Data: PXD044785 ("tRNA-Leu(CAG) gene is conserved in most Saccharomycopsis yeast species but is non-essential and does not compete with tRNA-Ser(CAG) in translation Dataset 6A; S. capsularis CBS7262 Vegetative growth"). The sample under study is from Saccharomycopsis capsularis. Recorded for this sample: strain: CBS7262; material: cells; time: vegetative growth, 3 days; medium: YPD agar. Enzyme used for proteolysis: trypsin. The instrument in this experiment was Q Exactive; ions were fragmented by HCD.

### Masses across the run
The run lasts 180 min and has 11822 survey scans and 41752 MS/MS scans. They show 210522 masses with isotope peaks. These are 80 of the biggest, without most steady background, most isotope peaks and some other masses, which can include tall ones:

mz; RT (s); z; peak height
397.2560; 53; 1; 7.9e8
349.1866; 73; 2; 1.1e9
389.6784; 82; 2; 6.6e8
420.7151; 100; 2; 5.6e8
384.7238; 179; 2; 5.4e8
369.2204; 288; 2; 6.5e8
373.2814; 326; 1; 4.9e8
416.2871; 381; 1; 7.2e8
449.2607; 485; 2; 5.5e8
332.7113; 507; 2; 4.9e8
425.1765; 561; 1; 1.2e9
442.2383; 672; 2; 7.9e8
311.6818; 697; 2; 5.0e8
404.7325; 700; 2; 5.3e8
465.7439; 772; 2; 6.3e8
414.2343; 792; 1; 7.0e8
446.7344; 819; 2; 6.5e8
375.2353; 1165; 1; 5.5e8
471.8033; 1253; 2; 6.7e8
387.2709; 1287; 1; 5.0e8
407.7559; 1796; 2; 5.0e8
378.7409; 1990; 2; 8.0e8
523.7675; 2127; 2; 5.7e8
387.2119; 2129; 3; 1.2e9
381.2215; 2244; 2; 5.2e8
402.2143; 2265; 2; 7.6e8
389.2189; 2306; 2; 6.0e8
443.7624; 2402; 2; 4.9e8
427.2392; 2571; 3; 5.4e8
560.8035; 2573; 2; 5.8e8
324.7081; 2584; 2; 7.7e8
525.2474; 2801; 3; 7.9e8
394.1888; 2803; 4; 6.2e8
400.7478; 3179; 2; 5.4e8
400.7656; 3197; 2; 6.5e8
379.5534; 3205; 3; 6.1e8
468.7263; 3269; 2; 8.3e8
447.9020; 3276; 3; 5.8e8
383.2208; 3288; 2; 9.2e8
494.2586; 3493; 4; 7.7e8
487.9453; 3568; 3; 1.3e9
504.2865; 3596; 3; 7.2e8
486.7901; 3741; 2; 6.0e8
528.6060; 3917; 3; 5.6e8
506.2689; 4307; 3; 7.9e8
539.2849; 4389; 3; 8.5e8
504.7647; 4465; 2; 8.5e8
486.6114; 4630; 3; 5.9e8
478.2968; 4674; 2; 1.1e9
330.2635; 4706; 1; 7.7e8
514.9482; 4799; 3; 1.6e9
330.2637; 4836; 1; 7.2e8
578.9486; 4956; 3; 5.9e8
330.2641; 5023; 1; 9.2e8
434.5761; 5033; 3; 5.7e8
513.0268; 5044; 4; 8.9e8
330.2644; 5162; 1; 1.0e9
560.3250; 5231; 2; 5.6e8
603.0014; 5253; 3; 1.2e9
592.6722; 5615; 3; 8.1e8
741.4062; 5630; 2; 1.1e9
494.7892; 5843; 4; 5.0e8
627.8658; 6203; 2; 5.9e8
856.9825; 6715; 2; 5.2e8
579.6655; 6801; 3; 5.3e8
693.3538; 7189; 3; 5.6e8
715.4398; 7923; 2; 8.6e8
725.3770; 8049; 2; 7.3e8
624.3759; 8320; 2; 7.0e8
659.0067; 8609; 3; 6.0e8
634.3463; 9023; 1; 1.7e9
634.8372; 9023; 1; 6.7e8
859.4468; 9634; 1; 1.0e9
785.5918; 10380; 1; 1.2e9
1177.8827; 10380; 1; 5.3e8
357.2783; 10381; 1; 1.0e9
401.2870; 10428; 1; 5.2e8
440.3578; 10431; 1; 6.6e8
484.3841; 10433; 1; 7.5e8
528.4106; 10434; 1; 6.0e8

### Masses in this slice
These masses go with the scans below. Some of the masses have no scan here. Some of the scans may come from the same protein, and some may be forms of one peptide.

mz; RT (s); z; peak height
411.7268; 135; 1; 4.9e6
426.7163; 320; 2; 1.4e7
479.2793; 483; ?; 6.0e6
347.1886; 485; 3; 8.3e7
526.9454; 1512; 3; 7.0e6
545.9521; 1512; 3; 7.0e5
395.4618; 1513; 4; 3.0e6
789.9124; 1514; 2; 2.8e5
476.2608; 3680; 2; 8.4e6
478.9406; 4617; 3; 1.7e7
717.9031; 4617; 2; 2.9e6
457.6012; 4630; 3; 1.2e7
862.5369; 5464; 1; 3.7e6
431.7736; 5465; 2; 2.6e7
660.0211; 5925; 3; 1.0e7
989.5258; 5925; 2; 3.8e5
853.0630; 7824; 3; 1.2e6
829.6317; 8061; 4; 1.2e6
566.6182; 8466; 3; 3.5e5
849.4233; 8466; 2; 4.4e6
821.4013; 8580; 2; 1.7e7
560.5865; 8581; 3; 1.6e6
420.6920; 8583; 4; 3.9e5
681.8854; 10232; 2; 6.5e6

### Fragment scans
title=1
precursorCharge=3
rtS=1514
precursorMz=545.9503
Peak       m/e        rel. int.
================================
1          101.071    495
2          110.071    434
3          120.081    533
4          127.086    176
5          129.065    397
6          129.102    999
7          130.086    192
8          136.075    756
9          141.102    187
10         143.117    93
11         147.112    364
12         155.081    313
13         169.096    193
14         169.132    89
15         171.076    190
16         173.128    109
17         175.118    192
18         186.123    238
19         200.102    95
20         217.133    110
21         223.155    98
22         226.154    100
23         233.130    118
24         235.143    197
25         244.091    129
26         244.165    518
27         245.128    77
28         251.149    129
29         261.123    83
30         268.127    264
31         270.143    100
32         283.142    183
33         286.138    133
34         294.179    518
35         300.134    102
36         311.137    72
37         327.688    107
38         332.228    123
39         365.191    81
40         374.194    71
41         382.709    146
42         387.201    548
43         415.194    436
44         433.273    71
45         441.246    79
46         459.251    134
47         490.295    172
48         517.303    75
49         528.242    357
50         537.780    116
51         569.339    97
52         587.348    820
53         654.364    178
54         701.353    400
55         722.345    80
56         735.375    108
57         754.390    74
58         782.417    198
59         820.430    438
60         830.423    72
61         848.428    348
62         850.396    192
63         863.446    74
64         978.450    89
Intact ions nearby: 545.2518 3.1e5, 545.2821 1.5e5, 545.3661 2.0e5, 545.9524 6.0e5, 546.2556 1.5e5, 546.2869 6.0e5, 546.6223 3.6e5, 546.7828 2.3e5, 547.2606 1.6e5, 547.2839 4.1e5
Peptide: GAAGVHIEDQAPGTK(cam)K (0.90)
Explained peaks: 147.112 is y1 | 332.228 is y2 | 433.273 is y3 | 490.295 is y4 | 587.348 is y5 | 294.179 is y5++ | 754.390 is y14++ | 129.065 is b2 | 200.102 is b3 | 735.375 is b8 | 850.396 is b9 | 978.450 is b10 | 129.102 is y1-H2O | 130.086 is y1-NH3 | 569.339 is y5-H2O | 101.071 is a2 | 365.191 is internal-AGVH | 441.246 is internal-PGTK(cam) | 110.071 is imm H

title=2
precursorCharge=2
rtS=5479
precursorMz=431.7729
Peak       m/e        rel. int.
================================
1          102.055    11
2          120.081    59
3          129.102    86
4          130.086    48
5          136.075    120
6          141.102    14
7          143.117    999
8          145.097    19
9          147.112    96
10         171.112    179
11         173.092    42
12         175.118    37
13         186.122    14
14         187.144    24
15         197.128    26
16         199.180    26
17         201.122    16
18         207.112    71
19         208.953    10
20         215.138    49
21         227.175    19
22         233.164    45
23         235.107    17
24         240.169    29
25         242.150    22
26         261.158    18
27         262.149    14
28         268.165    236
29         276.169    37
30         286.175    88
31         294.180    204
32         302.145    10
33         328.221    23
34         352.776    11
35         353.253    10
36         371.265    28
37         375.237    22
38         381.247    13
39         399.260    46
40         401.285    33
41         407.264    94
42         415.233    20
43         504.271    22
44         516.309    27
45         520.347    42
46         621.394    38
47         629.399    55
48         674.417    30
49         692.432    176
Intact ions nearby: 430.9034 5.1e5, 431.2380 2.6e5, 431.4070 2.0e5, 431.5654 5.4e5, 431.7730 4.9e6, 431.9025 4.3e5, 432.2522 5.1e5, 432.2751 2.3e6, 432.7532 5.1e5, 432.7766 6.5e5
Peptide: GIATIIFK (0.95)
Explained peaks: 147.112 is y1 | 294.180 is y2 | 407.264 is y3 | 520.347 is y4 | 621.394 is y5 | 692.432 is y6 | 171.112 is b2 | 242.150 is b3 | 129.102 is y1-H2O | 130.086 is y1-NH3 | 276.169 is y2-H2O | 674.417 is y6-H2O | 143.117 is a2 | 145.097 is internal-AT-CO | 173.092 is internal-AT | 187.144 is internal-TI-CO | 197.128 is internal-TI-H2O | 199.180 is internal-II-CO | 215.138 is internal-TI | 227.175 is internal-II | 233.164 is internal-IF-CO | 261.158 is internal-IF | 268.165 is internal-IAT-H2O | 286.175 is internal-IAT | 328.221 is internal-TII | 399.260 is internal-IATI | 120.081 is imm F

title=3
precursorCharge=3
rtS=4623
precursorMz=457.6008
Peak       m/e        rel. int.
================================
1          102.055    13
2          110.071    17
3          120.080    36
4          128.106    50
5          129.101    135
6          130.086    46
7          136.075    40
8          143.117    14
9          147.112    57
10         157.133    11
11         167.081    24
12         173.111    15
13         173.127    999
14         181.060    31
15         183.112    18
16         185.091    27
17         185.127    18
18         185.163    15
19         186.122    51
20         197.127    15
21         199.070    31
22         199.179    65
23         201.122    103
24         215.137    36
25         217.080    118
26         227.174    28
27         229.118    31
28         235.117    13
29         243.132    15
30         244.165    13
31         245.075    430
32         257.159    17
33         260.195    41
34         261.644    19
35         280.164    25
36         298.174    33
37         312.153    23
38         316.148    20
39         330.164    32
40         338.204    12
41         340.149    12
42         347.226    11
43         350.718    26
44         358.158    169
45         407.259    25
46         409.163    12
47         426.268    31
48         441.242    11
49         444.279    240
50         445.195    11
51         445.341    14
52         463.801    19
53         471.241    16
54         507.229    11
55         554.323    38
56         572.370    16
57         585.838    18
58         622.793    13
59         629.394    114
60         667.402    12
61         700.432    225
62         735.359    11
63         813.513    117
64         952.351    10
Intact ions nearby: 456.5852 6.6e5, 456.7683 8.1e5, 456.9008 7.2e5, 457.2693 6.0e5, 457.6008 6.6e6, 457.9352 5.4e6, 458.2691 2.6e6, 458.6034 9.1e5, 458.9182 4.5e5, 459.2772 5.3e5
Peptide: SLDEIIASK(me)PGVK (0.65)
Explained peaks: 147.112 is y1 | 629.394 is y6 | 700.432 is y7 | 350.718 is y7++ | 813.513 is y8 | 407.259 is y8++ | 463.801 is y9++ | 585.838 is y11++ | 201.122 is b2 | 316.148 is b3 | 445.195 is b4 | 129.101 is y1-H2O | 130.086 is y1-NH3 | 183.112 is b2-H2O | 173.127 is a2 | 157.133 is internal-IA-CO | 185.127 is internal-IA | 199.179 is internal-II-CO | 215.137 is internal-EI-CO | 217.080 is internal-DE-CO | 227.174 is internal-II | 229.118 is internal-LD | 243.132 is internal-EI | 245.075 is internal-DE | 340.149 is internal-LDE-H2O | 358.158 is internal-LDE | 471.241 is internal-LDEI | 102.055 is imm E

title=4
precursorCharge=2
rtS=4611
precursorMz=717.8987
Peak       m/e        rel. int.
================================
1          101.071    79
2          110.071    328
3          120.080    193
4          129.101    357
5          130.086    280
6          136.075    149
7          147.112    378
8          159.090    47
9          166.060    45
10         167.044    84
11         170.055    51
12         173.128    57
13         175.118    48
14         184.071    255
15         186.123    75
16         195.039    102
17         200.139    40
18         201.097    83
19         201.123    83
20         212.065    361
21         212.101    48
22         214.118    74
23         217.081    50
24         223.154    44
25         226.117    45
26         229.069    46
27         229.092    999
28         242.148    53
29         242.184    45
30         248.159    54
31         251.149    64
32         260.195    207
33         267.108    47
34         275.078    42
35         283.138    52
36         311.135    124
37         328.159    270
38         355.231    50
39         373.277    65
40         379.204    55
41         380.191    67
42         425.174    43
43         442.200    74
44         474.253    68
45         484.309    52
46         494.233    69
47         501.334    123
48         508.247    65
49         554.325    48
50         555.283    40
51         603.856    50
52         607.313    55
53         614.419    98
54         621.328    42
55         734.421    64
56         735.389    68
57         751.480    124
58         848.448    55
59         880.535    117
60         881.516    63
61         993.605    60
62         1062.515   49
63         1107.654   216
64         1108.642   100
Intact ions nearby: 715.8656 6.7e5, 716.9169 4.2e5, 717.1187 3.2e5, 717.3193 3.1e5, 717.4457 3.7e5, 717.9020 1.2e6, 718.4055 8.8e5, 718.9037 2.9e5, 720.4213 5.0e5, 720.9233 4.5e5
Peptide: NNVNLEHIQILK (0.90)
Explained peaks: 147.112 is y1 | 260.195 is y2 | 373.277 is y3 | 501.334 is y4 | 614.419 is y5 | 751.480 is y6 | 880.535 is y7 | 993.605 is y8 | 1107.654 is y9 | 554.325 is y9++ | 603.856 is y10++ | 229.092 is b2 | 328.159 is b3 | 442.200 is b4 | 555.283 is b5 | 1062.515 is b9 | 129.101 is y1-H2O | 130.086 is y1-NH3 | 242.184 is y2-H2O | 484.309 is y4-NH3 | 212.065 is b2-NH3 | 311.135 is b3-NH3 | 425.174 is b4-NH3 | 201.097 is a2 | 186.123 is internal-NV-CO | 214.118 is internal-NV | 223.154 is internal-HI-CO | 242.148 is internal-IQ | 251.149 is internal-HI | 267.108 is internal-EH | 355.231 is internal-IQI | 379.204 is internal-HIQ | 380.191 is internal-LEH | 494.233 is internal-NLEH | 508.247 is internal-EHIQ | 101.071 is imm Q | 110.071 is imm H

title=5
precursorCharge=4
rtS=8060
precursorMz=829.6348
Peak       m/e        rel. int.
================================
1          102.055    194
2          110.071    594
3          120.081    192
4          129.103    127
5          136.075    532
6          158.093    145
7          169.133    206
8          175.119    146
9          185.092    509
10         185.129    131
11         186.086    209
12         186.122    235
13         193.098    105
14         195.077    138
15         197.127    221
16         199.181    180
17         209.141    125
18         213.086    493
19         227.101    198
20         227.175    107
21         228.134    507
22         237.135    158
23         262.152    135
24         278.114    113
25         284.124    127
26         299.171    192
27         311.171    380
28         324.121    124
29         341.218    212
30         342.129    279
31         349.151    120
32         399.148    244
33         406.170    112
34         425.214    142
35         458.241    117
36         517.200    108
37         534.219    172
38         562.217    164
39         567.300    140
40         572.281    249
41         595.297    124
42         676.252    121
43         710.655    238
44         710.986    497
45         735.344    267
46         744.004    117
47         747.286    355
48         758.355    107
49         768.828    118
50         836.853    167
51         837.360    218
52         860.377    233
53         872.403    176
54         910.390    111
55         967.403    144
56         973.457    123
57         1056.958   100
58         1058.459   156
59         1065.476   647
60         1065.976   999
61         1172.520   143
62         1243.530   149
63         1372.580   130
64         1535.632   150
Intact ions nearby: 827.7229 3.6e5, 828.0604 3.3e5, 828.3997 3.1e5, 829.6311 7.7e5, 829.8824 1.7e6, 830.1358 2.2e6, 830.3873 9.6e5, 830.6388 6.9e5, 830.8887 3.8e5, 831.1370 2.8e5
Peptide: no reliable match

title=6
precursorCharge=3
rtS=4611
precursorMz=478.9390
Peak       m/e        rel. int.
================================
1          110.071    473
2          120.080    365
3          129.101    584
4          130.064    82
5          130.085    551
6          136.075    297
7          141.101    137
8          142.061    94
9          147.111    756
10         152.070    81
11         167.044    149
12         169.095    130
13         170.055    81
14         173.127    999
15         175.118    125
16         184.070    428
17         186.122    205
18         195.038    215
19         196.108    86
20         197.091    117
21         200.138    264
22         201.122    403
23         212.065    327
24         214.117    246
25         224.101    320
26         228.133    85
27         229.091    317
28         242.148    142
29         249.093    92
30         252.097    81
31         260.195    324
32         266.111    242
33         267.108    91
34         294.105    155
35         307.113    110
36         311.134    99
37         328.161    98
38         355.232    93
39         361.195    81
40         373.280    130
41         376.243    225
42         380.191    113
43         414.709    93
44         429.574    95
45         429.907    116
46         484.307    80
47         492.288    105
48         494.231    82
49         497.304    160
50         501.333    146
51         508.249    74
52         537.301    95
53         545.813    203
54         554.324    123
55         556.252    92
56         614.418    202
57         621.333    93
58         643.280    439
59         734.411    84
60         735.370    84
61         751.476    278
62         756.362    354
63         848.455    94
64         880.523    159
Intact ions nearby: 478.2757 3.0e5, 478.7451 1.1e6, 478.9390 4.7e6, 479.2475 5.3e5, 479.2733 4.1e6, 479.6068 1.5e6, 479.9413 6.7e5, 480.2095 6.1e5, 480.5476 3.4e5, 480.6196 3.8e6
The same neutral mass as scan 4, at another charge and at about the same time. Shared peaks include scan 4's y1, y2, y3, y4, y5, y6, y7 and y9++.
Peptide: NNVNLEHIQILK (0.99)
Explained peaks: 147.111 is y1 | 260.195 is y2 | 373.280 is y3 | 501.333 is y4 | 614.418 is y5 | 751.476 is y6 | 376.243 is y6++ | 880.523 is y7 | 497.304 is y8++ | 554.324 is y9++ | 229.091 is b2 | 328.161 is b3 | 129.101 is y1-H2O | 130.085 is y1-NH3 | 484.307 is y4-NH3 | 545.813 is y9-NH3++ | 212.065 is b2-NH3 | 311.134 is b3-NH3 | 355.232 is internal-IQI | 380.191 is internal-LEH | 492.288 is internal-HIQI | 494.231 is internal-NLEH | 508.249 is internal-EHIQ | 110.071 is imm H

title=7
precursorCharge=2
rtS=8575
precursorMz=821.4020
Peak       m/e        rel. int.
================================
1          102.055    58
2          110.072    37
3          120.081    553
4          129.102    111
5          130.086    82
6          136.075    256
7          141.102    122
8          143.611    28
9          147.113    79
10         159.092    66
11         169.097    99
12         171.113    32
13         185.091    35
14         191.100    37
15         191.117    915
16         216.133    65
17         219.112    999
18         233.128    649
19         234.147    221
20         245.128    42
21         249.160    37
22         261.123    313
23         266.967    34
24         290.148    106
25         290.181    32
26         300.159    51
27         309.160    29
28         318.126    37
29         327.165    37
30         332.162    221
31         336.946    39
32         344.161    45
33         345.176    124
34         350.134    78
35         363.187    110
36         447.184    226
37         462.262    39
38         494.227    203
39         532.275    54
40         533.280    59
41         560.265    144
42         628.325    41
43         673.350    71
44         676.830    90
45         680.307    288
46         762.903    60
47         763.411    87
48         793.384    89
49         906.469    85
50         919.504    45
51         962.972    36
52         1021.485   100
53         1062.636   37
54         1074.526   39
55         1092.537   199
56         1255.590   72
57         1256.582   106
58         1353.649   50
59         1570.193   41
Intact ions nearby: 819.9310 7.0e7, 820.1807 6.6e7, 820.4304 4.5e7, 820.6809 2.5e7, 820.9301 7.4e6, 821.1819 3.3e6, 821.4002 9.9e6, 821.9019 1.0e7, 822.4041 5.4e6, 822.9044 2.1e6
Peptide: AFAPYADLIWMESK (0.99)
Explained peaks: 147.113 is y1 | 234.147 is y2 | 363.187 is y3 | 494.227 is y4 | 680.307 is y5 | 793.384 is y6 | 906.469 is y7 | 1021.485 is y8 | 1092.537 is y9 | 1255.590 is y10 | 676.830 is y11++ | 219.112 is b2 | 290.148 is b3 | 129.102 is y1-H2O | 130.086 is y1-NH3 | 216.133 is y2-H2O | 345.176 is y3-H2O | 1074.526 is y9-H2O | 191.117 is a2 | 141.102 is internal-AP-CO | 169.097 is internal-AP | 233.128 is internal-PY-CO | 261.123 is internal-PY | 318.126 is internal-WM | 332.162 is internal-APY | 350.134 is internal-YAD | 447.184 is internal-PYAD | 673.350 is internal-PYADLI | 102.055 is imm E | 120.081 is imm F | 136.075 is imm Y | 159.092 is imm W

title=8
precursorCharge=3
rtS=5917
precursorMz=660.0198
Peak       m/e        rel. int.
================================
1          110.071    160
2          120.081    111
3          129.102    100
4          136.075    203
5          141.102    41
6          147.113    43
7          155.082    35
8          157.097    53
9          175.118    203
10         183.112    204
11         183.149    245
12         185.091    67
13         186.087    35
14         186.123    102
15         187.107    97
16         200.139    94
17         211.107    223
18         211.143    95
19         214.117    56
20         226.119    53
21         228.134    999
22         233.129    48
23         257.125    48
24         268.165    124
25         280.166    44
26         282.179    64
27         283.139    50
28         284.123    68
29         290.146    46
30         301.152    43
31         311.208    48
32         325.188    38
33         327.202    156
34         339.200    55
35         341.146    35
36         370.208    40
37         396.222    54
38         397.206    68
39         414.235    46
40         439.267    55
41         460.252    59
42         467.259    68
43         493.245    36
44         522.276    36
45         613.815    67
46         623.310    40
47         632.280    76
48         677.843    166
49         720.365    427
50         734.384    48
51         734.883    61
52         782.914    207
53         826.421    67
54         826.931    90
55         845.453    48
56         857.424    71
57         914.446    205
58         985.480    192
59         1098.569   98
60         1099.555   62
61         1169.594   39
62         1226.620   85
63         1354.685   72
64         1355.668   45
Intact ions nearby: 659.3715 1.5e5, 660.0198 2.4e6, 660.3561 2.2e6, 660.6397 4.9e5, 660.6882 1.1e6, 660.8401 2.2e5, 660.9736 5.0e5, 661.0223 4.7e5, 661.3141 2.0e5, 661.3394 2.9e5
Peptide: LNVSPLGAGALAGHPYGIDR (0.99)
Explained peaks: 175.118 is y1 | 290.146 is y2 | 460.252 is y4 | 623.310 is y5 | 720.365 is y6 | 857.424 is y7 | 914.446 is y8 | 985.480 is y9 | 493.245 is y9++ | 1098.569 is y10 | 1169.594 is y11 | 1226.620 is y12 | 613.815 is y12++ | 1354.685 is y14 | 677.843 is y14++ | 734.384 is y15++ | 782.914 is y16++ | 826.421 is y17++ | 228.134 is b2 | 327.202 is b3 | 414.235 is b4 | 211.107 is b2-NH3 | 396.222 is b4-H2O | 397.206 is b4-NH3 | 200.139 is a2 | 157.097 is internal-SP-CO | 183.149 is internal-PL-CO | 185.091 is internal-SP | 186.087 is internal-GAG | 186.123 is internal-NV-CO | 187.107 is internal-VS | 211.143 is internal-PL | 214.117 is internal-NV | 257.125 is internal-GAGA | 268.165 is internal-PLG | 283.139 is internal-NVS-H2O | 301.152 is internal-NVS | 339.200 is internal-PLGA | 467.259 is internal-PLGAGA | 110.071 is imm H | 136.075 is imm Y | 734.883 is y15++ 13C

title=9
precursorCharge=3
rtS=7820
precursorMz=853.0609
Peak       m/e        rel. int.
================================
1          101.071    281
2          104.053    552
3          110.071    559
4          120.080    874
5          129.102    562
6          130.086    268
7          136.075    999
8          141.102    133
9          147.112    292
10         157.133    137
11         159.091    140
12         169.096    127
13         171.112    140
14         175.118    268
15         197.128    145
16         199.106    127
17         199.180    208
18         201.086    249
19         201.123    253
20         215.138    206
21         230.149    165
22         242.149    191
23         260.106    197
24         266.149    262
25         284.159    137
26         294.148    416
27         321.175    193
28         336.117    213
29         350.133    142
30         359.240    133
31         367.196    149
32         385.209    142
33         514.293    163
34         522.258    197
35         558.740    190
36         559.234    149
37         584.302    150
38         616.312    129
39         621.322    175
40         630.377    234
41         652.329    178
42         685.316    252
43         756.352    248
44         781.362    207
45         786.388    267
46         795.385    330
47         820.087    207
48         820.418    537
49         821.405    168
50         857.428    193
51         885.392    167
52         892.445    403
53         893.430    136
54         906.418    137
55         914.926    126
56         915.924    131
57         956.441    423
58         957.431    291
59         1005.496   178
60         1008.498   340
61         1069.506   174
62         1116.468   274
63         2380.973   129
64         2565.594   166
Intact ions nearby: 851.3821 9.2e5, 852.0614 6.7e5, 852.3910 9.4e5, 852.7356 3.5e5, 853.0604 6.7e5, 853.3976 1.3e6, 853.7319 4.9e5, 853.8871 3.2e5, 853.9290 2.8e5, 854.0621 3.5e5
Peptide: MVHNGIEYGDMQLIAEAYDIM(ox)K (0.99)
Explained peaks: 147.112 is y1 | 294.148 is y2 | 522.258 is y4 | 685.316 is y5 | 756.352 is y6 | 885.392 is y7 | 956.441 is y8 | 1069.506 is y9 | 652.329 is b6 | 781.362 is b7 | 1116.468 is b10 | 558.740 is b10++ | 129.102 is y1-H2O | 130.086 is y1-NH3 | 230.149 is y2-CH4SO | 621.322 is y5-CH4SO | 821.405 is y7-CH4SO | 336.117 is internal-YGD | 350.133 is internal-EYG | 385.209 is internal-IAEA | 101.071 is imm Q | 104.053 is imm M | 110.071 is imm H | 136.075 is imm Y

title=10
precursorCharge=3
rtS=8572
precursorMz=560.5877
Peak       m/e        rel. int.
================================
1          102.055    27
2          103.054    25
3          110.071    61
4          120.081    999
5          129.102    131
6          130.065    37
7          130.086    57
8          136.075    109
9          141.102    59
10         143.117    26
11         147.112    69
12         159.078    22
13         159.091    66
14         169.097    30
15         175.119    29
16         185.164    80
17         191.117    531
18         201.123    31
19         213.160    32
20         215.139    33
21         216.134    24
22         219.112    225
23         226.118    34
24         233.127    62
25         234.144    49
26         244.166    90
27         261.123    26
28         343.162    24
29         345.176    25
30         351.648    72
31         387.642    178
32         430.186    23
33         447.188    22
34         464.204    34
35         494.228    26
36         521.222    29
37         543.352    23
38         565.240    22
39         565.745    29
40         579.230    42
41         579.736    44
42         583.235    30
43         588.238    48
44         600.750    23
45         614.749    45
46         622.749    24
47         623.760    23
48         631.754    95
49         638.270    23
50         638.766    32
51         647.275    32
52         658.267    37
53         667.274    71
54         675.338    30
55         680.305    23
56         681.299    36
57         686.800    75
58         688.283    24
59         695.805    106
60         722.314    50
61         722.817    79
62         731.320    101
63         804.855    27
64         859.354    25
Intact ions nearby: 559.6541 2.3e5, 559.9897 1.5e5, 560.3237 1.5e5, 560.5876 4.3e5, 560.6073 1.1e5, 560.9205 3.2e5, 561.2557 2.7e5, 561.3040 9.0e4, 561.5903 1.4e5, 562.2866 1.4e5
Relative to scan 7, this peptide measures about 37.95 Da heavier. Shared peaks include scan 7's b2, y1, y2, y4 and y5. Moved by the same mass, divided by the ion's charge: that scan's y11++ to 695.805.
Peptide: AFAPYADLIWMESK with a calcium ion in place of two protons (+37.947 Da); the site is not settled (0.90)
Explained peaks: 147.112 is y1 | 234.144 is y2 | 494.228 is y4 | 680.305 is y5 | 565.745 is y9++ | 647.275 is y10++ | 695.805 is y11++ | 464.204 is y11+++ | 731.320 is y12++ | 804.855 is y13++ | 219.112 is b2 | 129.102 is y1-H2O | 130.086 is y1-NH3 | 216.134 is y2-H2O | 345.176 is y3-H2O | 521.222 is y8-H2O++ | 638.270 is y10-H2O++ | 638.766 is y10-NH3++ | 686.800 is y11-H2O++ | 722.314 is y12-H2O++ | 191.117 is a2 | 141.102 is internal-AP-CO | 169.097 is internal-AP | 233.127 is internal-PY-CO | 261.123 is internal-PY | 102.055 is imm E | 120.081 is imm F | 136.075 is imm Y | 159.091 is imm W | 722.817 is y12-H2O++ 13C

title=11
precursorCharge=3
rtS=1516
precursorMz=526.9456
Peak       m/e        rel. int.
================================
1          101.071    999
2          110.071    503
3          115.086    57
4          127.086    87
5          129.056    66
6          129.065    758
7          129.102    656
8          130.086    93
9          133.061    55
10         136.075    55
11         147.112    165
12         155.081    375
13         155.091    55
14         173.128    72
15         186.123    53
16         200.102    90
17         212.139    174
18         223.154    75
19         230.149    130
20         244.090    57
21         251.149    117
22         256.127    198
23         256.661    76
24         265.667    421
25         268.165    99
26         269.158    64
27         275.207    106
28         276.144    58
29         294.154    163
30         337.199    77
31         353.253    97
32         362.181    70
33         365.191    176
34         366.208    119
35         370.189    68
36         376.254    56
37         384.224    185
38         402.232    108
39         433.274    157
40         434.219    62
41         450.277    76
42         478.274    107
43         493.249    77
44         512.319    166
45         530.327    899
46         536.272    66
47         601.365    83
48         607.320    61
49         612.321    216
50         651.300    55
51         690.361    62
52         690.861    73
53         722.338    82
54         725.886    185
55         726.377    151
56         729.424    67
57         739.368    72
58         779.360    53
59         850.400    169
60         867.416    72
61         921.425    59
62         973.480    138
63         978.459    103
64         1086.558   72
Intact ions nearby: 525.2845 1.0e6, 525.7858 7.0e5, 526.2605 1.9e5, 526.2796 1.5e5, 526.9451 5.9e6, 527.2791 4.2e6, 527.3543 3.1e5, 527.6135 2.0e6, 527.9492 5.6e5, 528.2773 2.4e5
Relative to scan 1, the neutral mass is about 57.01 Da lighter. The peaks in common include scan 1's b2, b3, b9, b10 and y1. Moved by the same mass, divided by the ion's charge: scan 1's y2 to 275.207, y3 to 376.254, y4 to 433.274, y5 to 530.327, y5++ to 265.667.
Peptide: GAAGVHIEDQAPGTKK (0.99)
Explained peaks: 147.112 is y1 | 275.207 is y2 | 376.254 is y3 | 433.274 is y4 | 530.327 is y5 | 265.667 is y5++ | 601.365 is y6 | 729.424 is y7 | 973.480 is y9 | 612.321 is y11++ | 690.361 is y13++ | 725.886 is y14++ | 129.065 is b2 | 200.102 is b3 | 493.249 is b6 | 850.400 is b9 | 978.459 is b10 | 129.102 is y1-H2O | 130.086 is y1-NH3 | 512.319 is y5-H2O | 256.661 is y5-H2O++ | 101.071 is a2 | 127.086 is internal-PG-CO | 155.081 is internal-PG | 212.139 is internal-TK-H2O | 223.154 is internal-HI-CO | 230.149 is internal-TK | 244.090 is internal-DQ | 251.149 is internal-HI | 256.127 is internal-PGT | 294.154 is internal-GVH | 365.191 is internal-AGVH | 384.224 is internal-PGTK | 110.071 is imm H | 690.861 is y13++ 13C

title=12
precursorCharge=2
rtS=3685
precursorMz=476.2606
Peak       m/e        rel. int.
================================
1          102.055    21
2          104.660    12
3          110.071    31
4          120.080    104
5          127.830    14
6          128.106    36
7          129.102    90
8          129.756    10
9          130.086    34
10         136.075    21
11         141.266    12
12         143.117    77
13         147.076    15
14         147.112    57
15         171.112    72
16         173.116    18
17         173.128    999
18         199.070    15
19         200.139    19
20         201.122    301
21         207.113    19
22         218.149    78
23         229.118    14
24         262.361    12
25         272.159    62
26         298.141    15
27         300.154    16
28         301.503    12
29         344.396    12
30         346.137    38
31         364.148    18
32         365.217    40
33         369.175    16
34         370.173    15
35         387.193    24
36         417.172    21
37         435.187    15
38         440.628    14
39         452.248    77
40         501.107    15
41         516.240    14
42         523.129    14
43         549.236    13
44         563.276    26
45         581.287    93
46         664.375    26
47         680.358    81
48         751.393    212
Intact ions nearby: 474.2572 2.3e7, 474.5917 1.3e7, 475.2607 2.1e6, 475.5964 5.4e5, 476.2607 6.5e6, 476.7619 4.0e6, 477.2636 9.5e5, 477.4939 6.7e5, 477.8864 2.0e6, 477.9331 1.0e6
Peptide: SLAVESFAK (0.99)
Explained peaks: 147.112 is y1 | 218.149 is y2 | 365.217 is y3 | 452.248 is y4 | 581.287 is y5 | 680.358 is y6 | 751.393 is y7 | 201.122 is b2 | 272.159 is b3 | 129.102 is y1-H2O | 130.086 is y1-NH3 | 200.139 is y2-H2O | 563.276 is y5-H2O | 173.128 is a2 | 143.117 is internal-AV-CO | 171.112 is internal-AV | 229.118 is internal-VE | 300.154 is internal-AVE | 346.137 is internal-ESF-H2O | 364.148 is internal-ESF | 435.187 is internal-ESFA | 102.055 is imm E | 120.080 is imm F

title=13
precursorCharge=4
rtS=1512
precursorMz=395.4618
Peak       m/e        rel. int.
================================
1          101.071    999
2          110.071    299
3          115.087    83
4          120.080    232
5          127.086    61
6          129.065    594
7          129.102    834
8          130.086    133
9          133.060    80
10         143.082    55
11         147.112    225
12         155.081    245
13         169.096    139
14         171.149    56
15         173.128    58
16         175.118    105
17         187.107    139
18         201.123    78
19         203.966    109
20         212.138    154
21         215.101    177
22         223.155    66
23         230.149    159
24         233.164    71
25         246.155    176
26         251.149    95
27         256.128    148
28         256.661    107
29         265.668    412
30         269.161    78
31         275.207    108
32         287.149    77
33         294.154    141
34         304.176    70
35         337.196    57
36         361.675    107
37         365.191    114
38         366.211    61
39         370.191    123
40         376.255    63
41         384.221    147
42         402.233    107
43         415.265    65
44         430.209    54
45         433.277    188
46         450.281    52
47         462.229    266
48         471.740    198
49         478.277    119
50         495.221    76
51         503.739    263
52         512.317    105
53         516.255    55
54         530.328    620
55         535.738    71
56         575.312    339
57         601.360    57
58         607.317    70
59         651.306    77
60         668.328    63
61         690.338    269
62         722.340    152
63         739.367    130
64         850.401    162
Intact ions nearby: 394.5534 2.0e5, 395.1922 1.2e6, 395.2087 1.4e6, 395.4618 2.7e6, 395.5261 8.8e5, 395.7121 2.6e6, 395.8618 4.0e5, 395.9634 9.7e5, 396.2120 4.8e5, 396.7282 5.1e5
The same neutral mass as scan 11, at another charge and at about the same time. Recurring here: that scan's b9, y1, y2, y3, y4, y5, y5++ and y6.
Peptide: GAAGVHIEDQAPGTKK (0.99)
Explained peaks: 147.112 is y1 | 275.207 is y2 | 376.255 is y3 | 433.277 is y4 | 530.328 is y5 | 265.668 is y5++ | 601.360 is y6 | 129.065 is b2 | 850.401 is b9 | 129.102 is y1-H2O | 130.086 is y1-NH3 | 415.265 is y4-H2O | 512.317 is y5-H2O | 256.661 is y5-H2O++ | 101.071 is a2 | 256.128 is internal-PGT | 294.154 is internal-GVH | 365.191 is internal-AGVH | 384.221 is internal-PGTK | 495.221 is internal-HIED | 110.071 is imm H

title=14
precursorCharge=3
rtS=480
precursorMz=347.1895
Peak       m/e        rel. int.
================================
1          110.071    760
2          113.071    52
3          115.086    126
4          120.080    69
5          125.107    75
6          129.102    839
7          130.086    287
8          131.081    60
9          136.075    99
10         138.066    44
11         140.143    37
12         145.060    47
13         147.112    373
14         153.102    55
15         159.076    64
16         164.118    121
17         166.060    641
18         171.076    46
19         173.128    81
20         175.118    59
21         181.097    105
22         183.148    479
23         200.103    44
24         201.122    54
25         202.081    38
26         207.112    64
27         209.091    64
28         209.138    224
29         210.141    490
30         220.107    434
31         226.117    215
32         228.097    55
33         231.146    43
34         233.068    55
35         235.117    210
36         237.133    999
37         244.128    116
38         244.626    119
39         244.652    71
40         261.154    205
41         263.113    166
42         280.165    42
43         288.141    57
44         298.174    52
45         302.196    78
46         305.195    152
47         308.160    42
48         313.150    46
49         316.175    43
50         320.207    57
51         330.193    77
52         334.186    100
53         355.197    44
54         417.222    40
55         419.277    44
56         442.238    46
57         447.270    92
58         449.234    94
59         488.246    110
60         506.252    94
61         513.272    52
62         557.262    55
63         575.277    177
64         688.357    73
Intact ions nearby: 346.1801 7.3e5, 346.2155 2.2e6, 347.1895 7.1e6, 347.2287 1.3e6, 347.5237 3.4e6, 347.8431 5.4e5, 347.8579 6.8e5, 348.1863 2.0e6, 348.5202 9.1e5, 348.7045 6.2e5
Peptide: not identified

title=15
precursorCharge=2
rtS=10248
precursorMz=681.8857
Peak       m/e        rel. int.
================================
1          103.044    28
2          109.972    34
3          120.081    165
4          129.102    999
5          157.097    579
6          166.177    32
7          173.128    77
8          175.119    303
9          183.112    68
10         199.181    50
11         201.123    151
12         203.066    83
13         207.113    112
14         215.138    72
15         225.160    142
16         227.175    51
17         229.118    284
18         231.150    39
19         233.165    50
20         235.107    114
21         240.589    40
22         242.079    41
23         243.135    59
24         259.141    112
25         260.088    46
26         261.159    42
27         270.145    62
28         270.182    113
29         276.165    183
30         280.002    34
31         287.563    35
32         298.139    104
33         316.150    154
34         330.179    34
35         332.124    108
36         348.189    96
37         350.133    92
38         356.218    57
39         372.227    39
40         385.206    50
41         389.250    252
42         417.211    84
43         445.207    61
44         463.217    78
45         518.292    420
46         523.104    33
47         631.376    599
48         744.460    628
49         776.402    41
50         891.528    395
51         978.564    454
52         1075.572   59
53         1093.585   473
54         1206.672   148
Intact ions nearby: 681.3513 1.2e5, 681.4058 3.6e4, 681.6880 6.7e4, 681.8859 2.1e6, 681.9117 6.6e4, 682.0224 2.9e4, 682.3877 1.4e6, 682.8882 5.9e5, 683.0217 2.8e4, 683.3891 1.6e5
Peptide: unidentified

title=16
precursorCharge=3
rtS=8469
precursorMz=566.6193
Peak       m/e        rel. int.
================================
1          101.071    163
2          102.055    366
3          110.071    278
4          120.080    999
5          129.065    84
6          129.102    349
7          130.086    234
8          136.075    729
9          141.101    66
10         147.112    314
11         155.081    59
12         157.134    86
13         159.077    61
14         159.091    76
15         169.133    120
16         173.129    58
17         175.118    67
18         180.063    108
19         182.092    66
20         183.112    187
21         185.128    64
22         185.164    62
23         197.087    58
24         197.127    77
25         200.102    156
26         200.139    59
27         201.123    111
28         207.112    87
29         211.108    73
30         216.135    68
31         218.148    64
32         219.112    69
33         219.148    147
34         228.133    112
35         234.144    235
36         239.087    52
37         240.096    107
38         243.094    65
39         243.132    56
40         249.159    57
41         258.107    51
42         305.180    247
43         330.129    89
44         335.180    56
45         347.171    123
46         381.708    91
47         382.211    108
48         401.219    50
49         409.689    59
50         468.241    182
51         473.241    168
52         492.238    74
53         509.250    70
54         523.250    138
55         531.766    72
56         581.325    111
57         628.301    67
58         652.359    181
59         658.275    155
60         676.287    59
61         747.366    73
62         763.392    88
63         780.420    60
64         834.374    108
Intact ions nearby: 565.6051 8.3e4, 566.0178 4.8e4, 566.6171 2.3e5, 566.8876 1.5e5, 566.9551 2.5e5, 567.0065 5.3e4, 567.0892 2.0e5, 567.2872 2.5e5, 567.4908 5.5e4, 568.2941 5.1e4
Peptide: QAFVDDLEQALYASK (0.99)
Explained peaks: 147.112 is y1 | 234.144 is y2 | 305.180 is y3 | 468.241 is y4 | 581.325 is y5 | 652.359 is y6 | 780.420 is y7 | 200.102 is b2 | 347.171 is b3 | 676.287 is b6 | 129.102 is y1-H2O | 130.086 is y1-NH3 | 216.135 is y2-H2O | 763.392 is y7-NH3 | 381.708 is y7-H2O++ | 182.092 is b2-H2O | 658.275 is b6-H2O | 101.071 is a1 | 157.134 is internal-AL-CO | 159.077 is internal-AS | 185.128 is internal-AL | 219.112 is internal-AF | 240.096 is internal-EQ-H2O | 243.132 is internal-LE | 258.107 is internal-EQ | 330.129 is internal-VDD | 102.055 is imm E | 120.080 is imm F | 136.075 is imm Y

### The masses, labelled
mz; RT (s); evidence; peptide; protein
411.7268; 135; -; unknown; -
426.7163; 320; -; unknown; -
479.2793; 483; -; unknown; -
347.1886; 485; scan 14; unknown; -
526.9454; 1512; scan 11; GAAGVHIEDQAPGTKK; Isocitrate lyase (A0AAV5QE71)
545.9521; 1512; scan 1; GAAGVHIEDQAPGTK(cam)K; Isocitrate lyase (A0AAV5QE71)
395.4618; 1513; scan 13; GAAGVHIEDQAPGTKK; Isocitrate lyase (A0AAV5QE71)
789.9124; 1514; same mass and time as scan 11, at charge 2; GAAGVHIEDQAPGTKK; Isocitrate lyase (A0AAV5QE71)
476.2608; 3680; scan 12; SLAVESFAK; CCT-beta (A0AAV5QFC1)
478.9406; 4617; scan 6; NNVNLEHIQILK; CCT-beta (A0AAV5QFC1)
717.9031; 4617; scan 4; NNVNLEHIQILK; CCT-beta (A0AAV5QFC1)
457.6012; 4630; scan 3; SLDEIIASK(me)PGVK (uncertain); RNA-binding protein (A0AAV5QLG8), if the peptide is right
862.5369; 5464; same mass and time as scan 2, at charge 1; GIATIIFK; RNA-binding protein (A0AAV5QLG8)
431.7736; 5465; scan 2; GIATIIFK; RNA-binding protein (A0AAV5QLG8)
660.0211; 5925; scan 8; LNVSPLGAGALAGHPYGIDR; argininosuccinate lyase (A0AAV5QP39)
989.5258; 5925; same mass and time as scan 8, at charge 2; LNVSPLGAGALAGHPYGIDR; argininosuccinate lyase (A0AAV5QP39)
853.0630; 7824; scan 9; MVHNGIEYGDMQLIAEAYDIM(ox)K; 6-phosphogluconate dehydrogenase, decarboxylating (A0AAV5QPG0)
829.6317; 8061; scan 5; unknown; -
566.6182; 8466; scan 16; QAFVDDLEQALYASK; 6-phosphogluconate dehydrogenase, decarboxylating (A0AAV5QPG0)
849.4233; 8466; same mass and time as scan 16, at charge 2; QAFVDDLEQALYASK; 6-phosphogluconate dehydrogenase, decarboxylating (A0AAV5QPG0)
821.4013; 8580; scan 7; AFAPYADLIWMESK; Isocitrate lyase (A0AAV5QE71)
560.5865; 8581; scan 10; AFAPYADLIWMESK + a calcium ion in place of two protons (+37.947 Da) (site open); Isocitrate lyase (A0AAV5QE71)
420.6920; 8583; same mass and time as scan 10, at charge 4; AFAPYADLIWMESK plus a calcium ion in place of two protons (+37.947 Da), site not determined; Isocitrate lyase (A0AAV5QE71)
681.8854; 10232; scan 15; unknown; -

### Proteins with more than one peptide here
- Scans 1, 7, 10, 11 and 13: 2 peptides of Isocitrate lyase (DASC09_003340, A0AAV5QE71, Saccharomycopsis crataegensis). These scans cover residues 194-209 and 391-404 of its 548 residues.
- Scans 4, 6 and 12: 2 peptides of CCT-beta (DASC09_006810, A0AAV5QFC1, Saccharomycopsis crataegensis). These scans cover residues 185-196 and 427-435 of its 529 residues.
- Scans 9 and 16: 2 peptides of 6-phosphogluconate dehydrogenase, decarboxylating (DASC09_037920, A0AAV5QPG0, Saccharomycopsis crataegensis). These scans cover residues 186-207 and 319-333 of its 492 residues.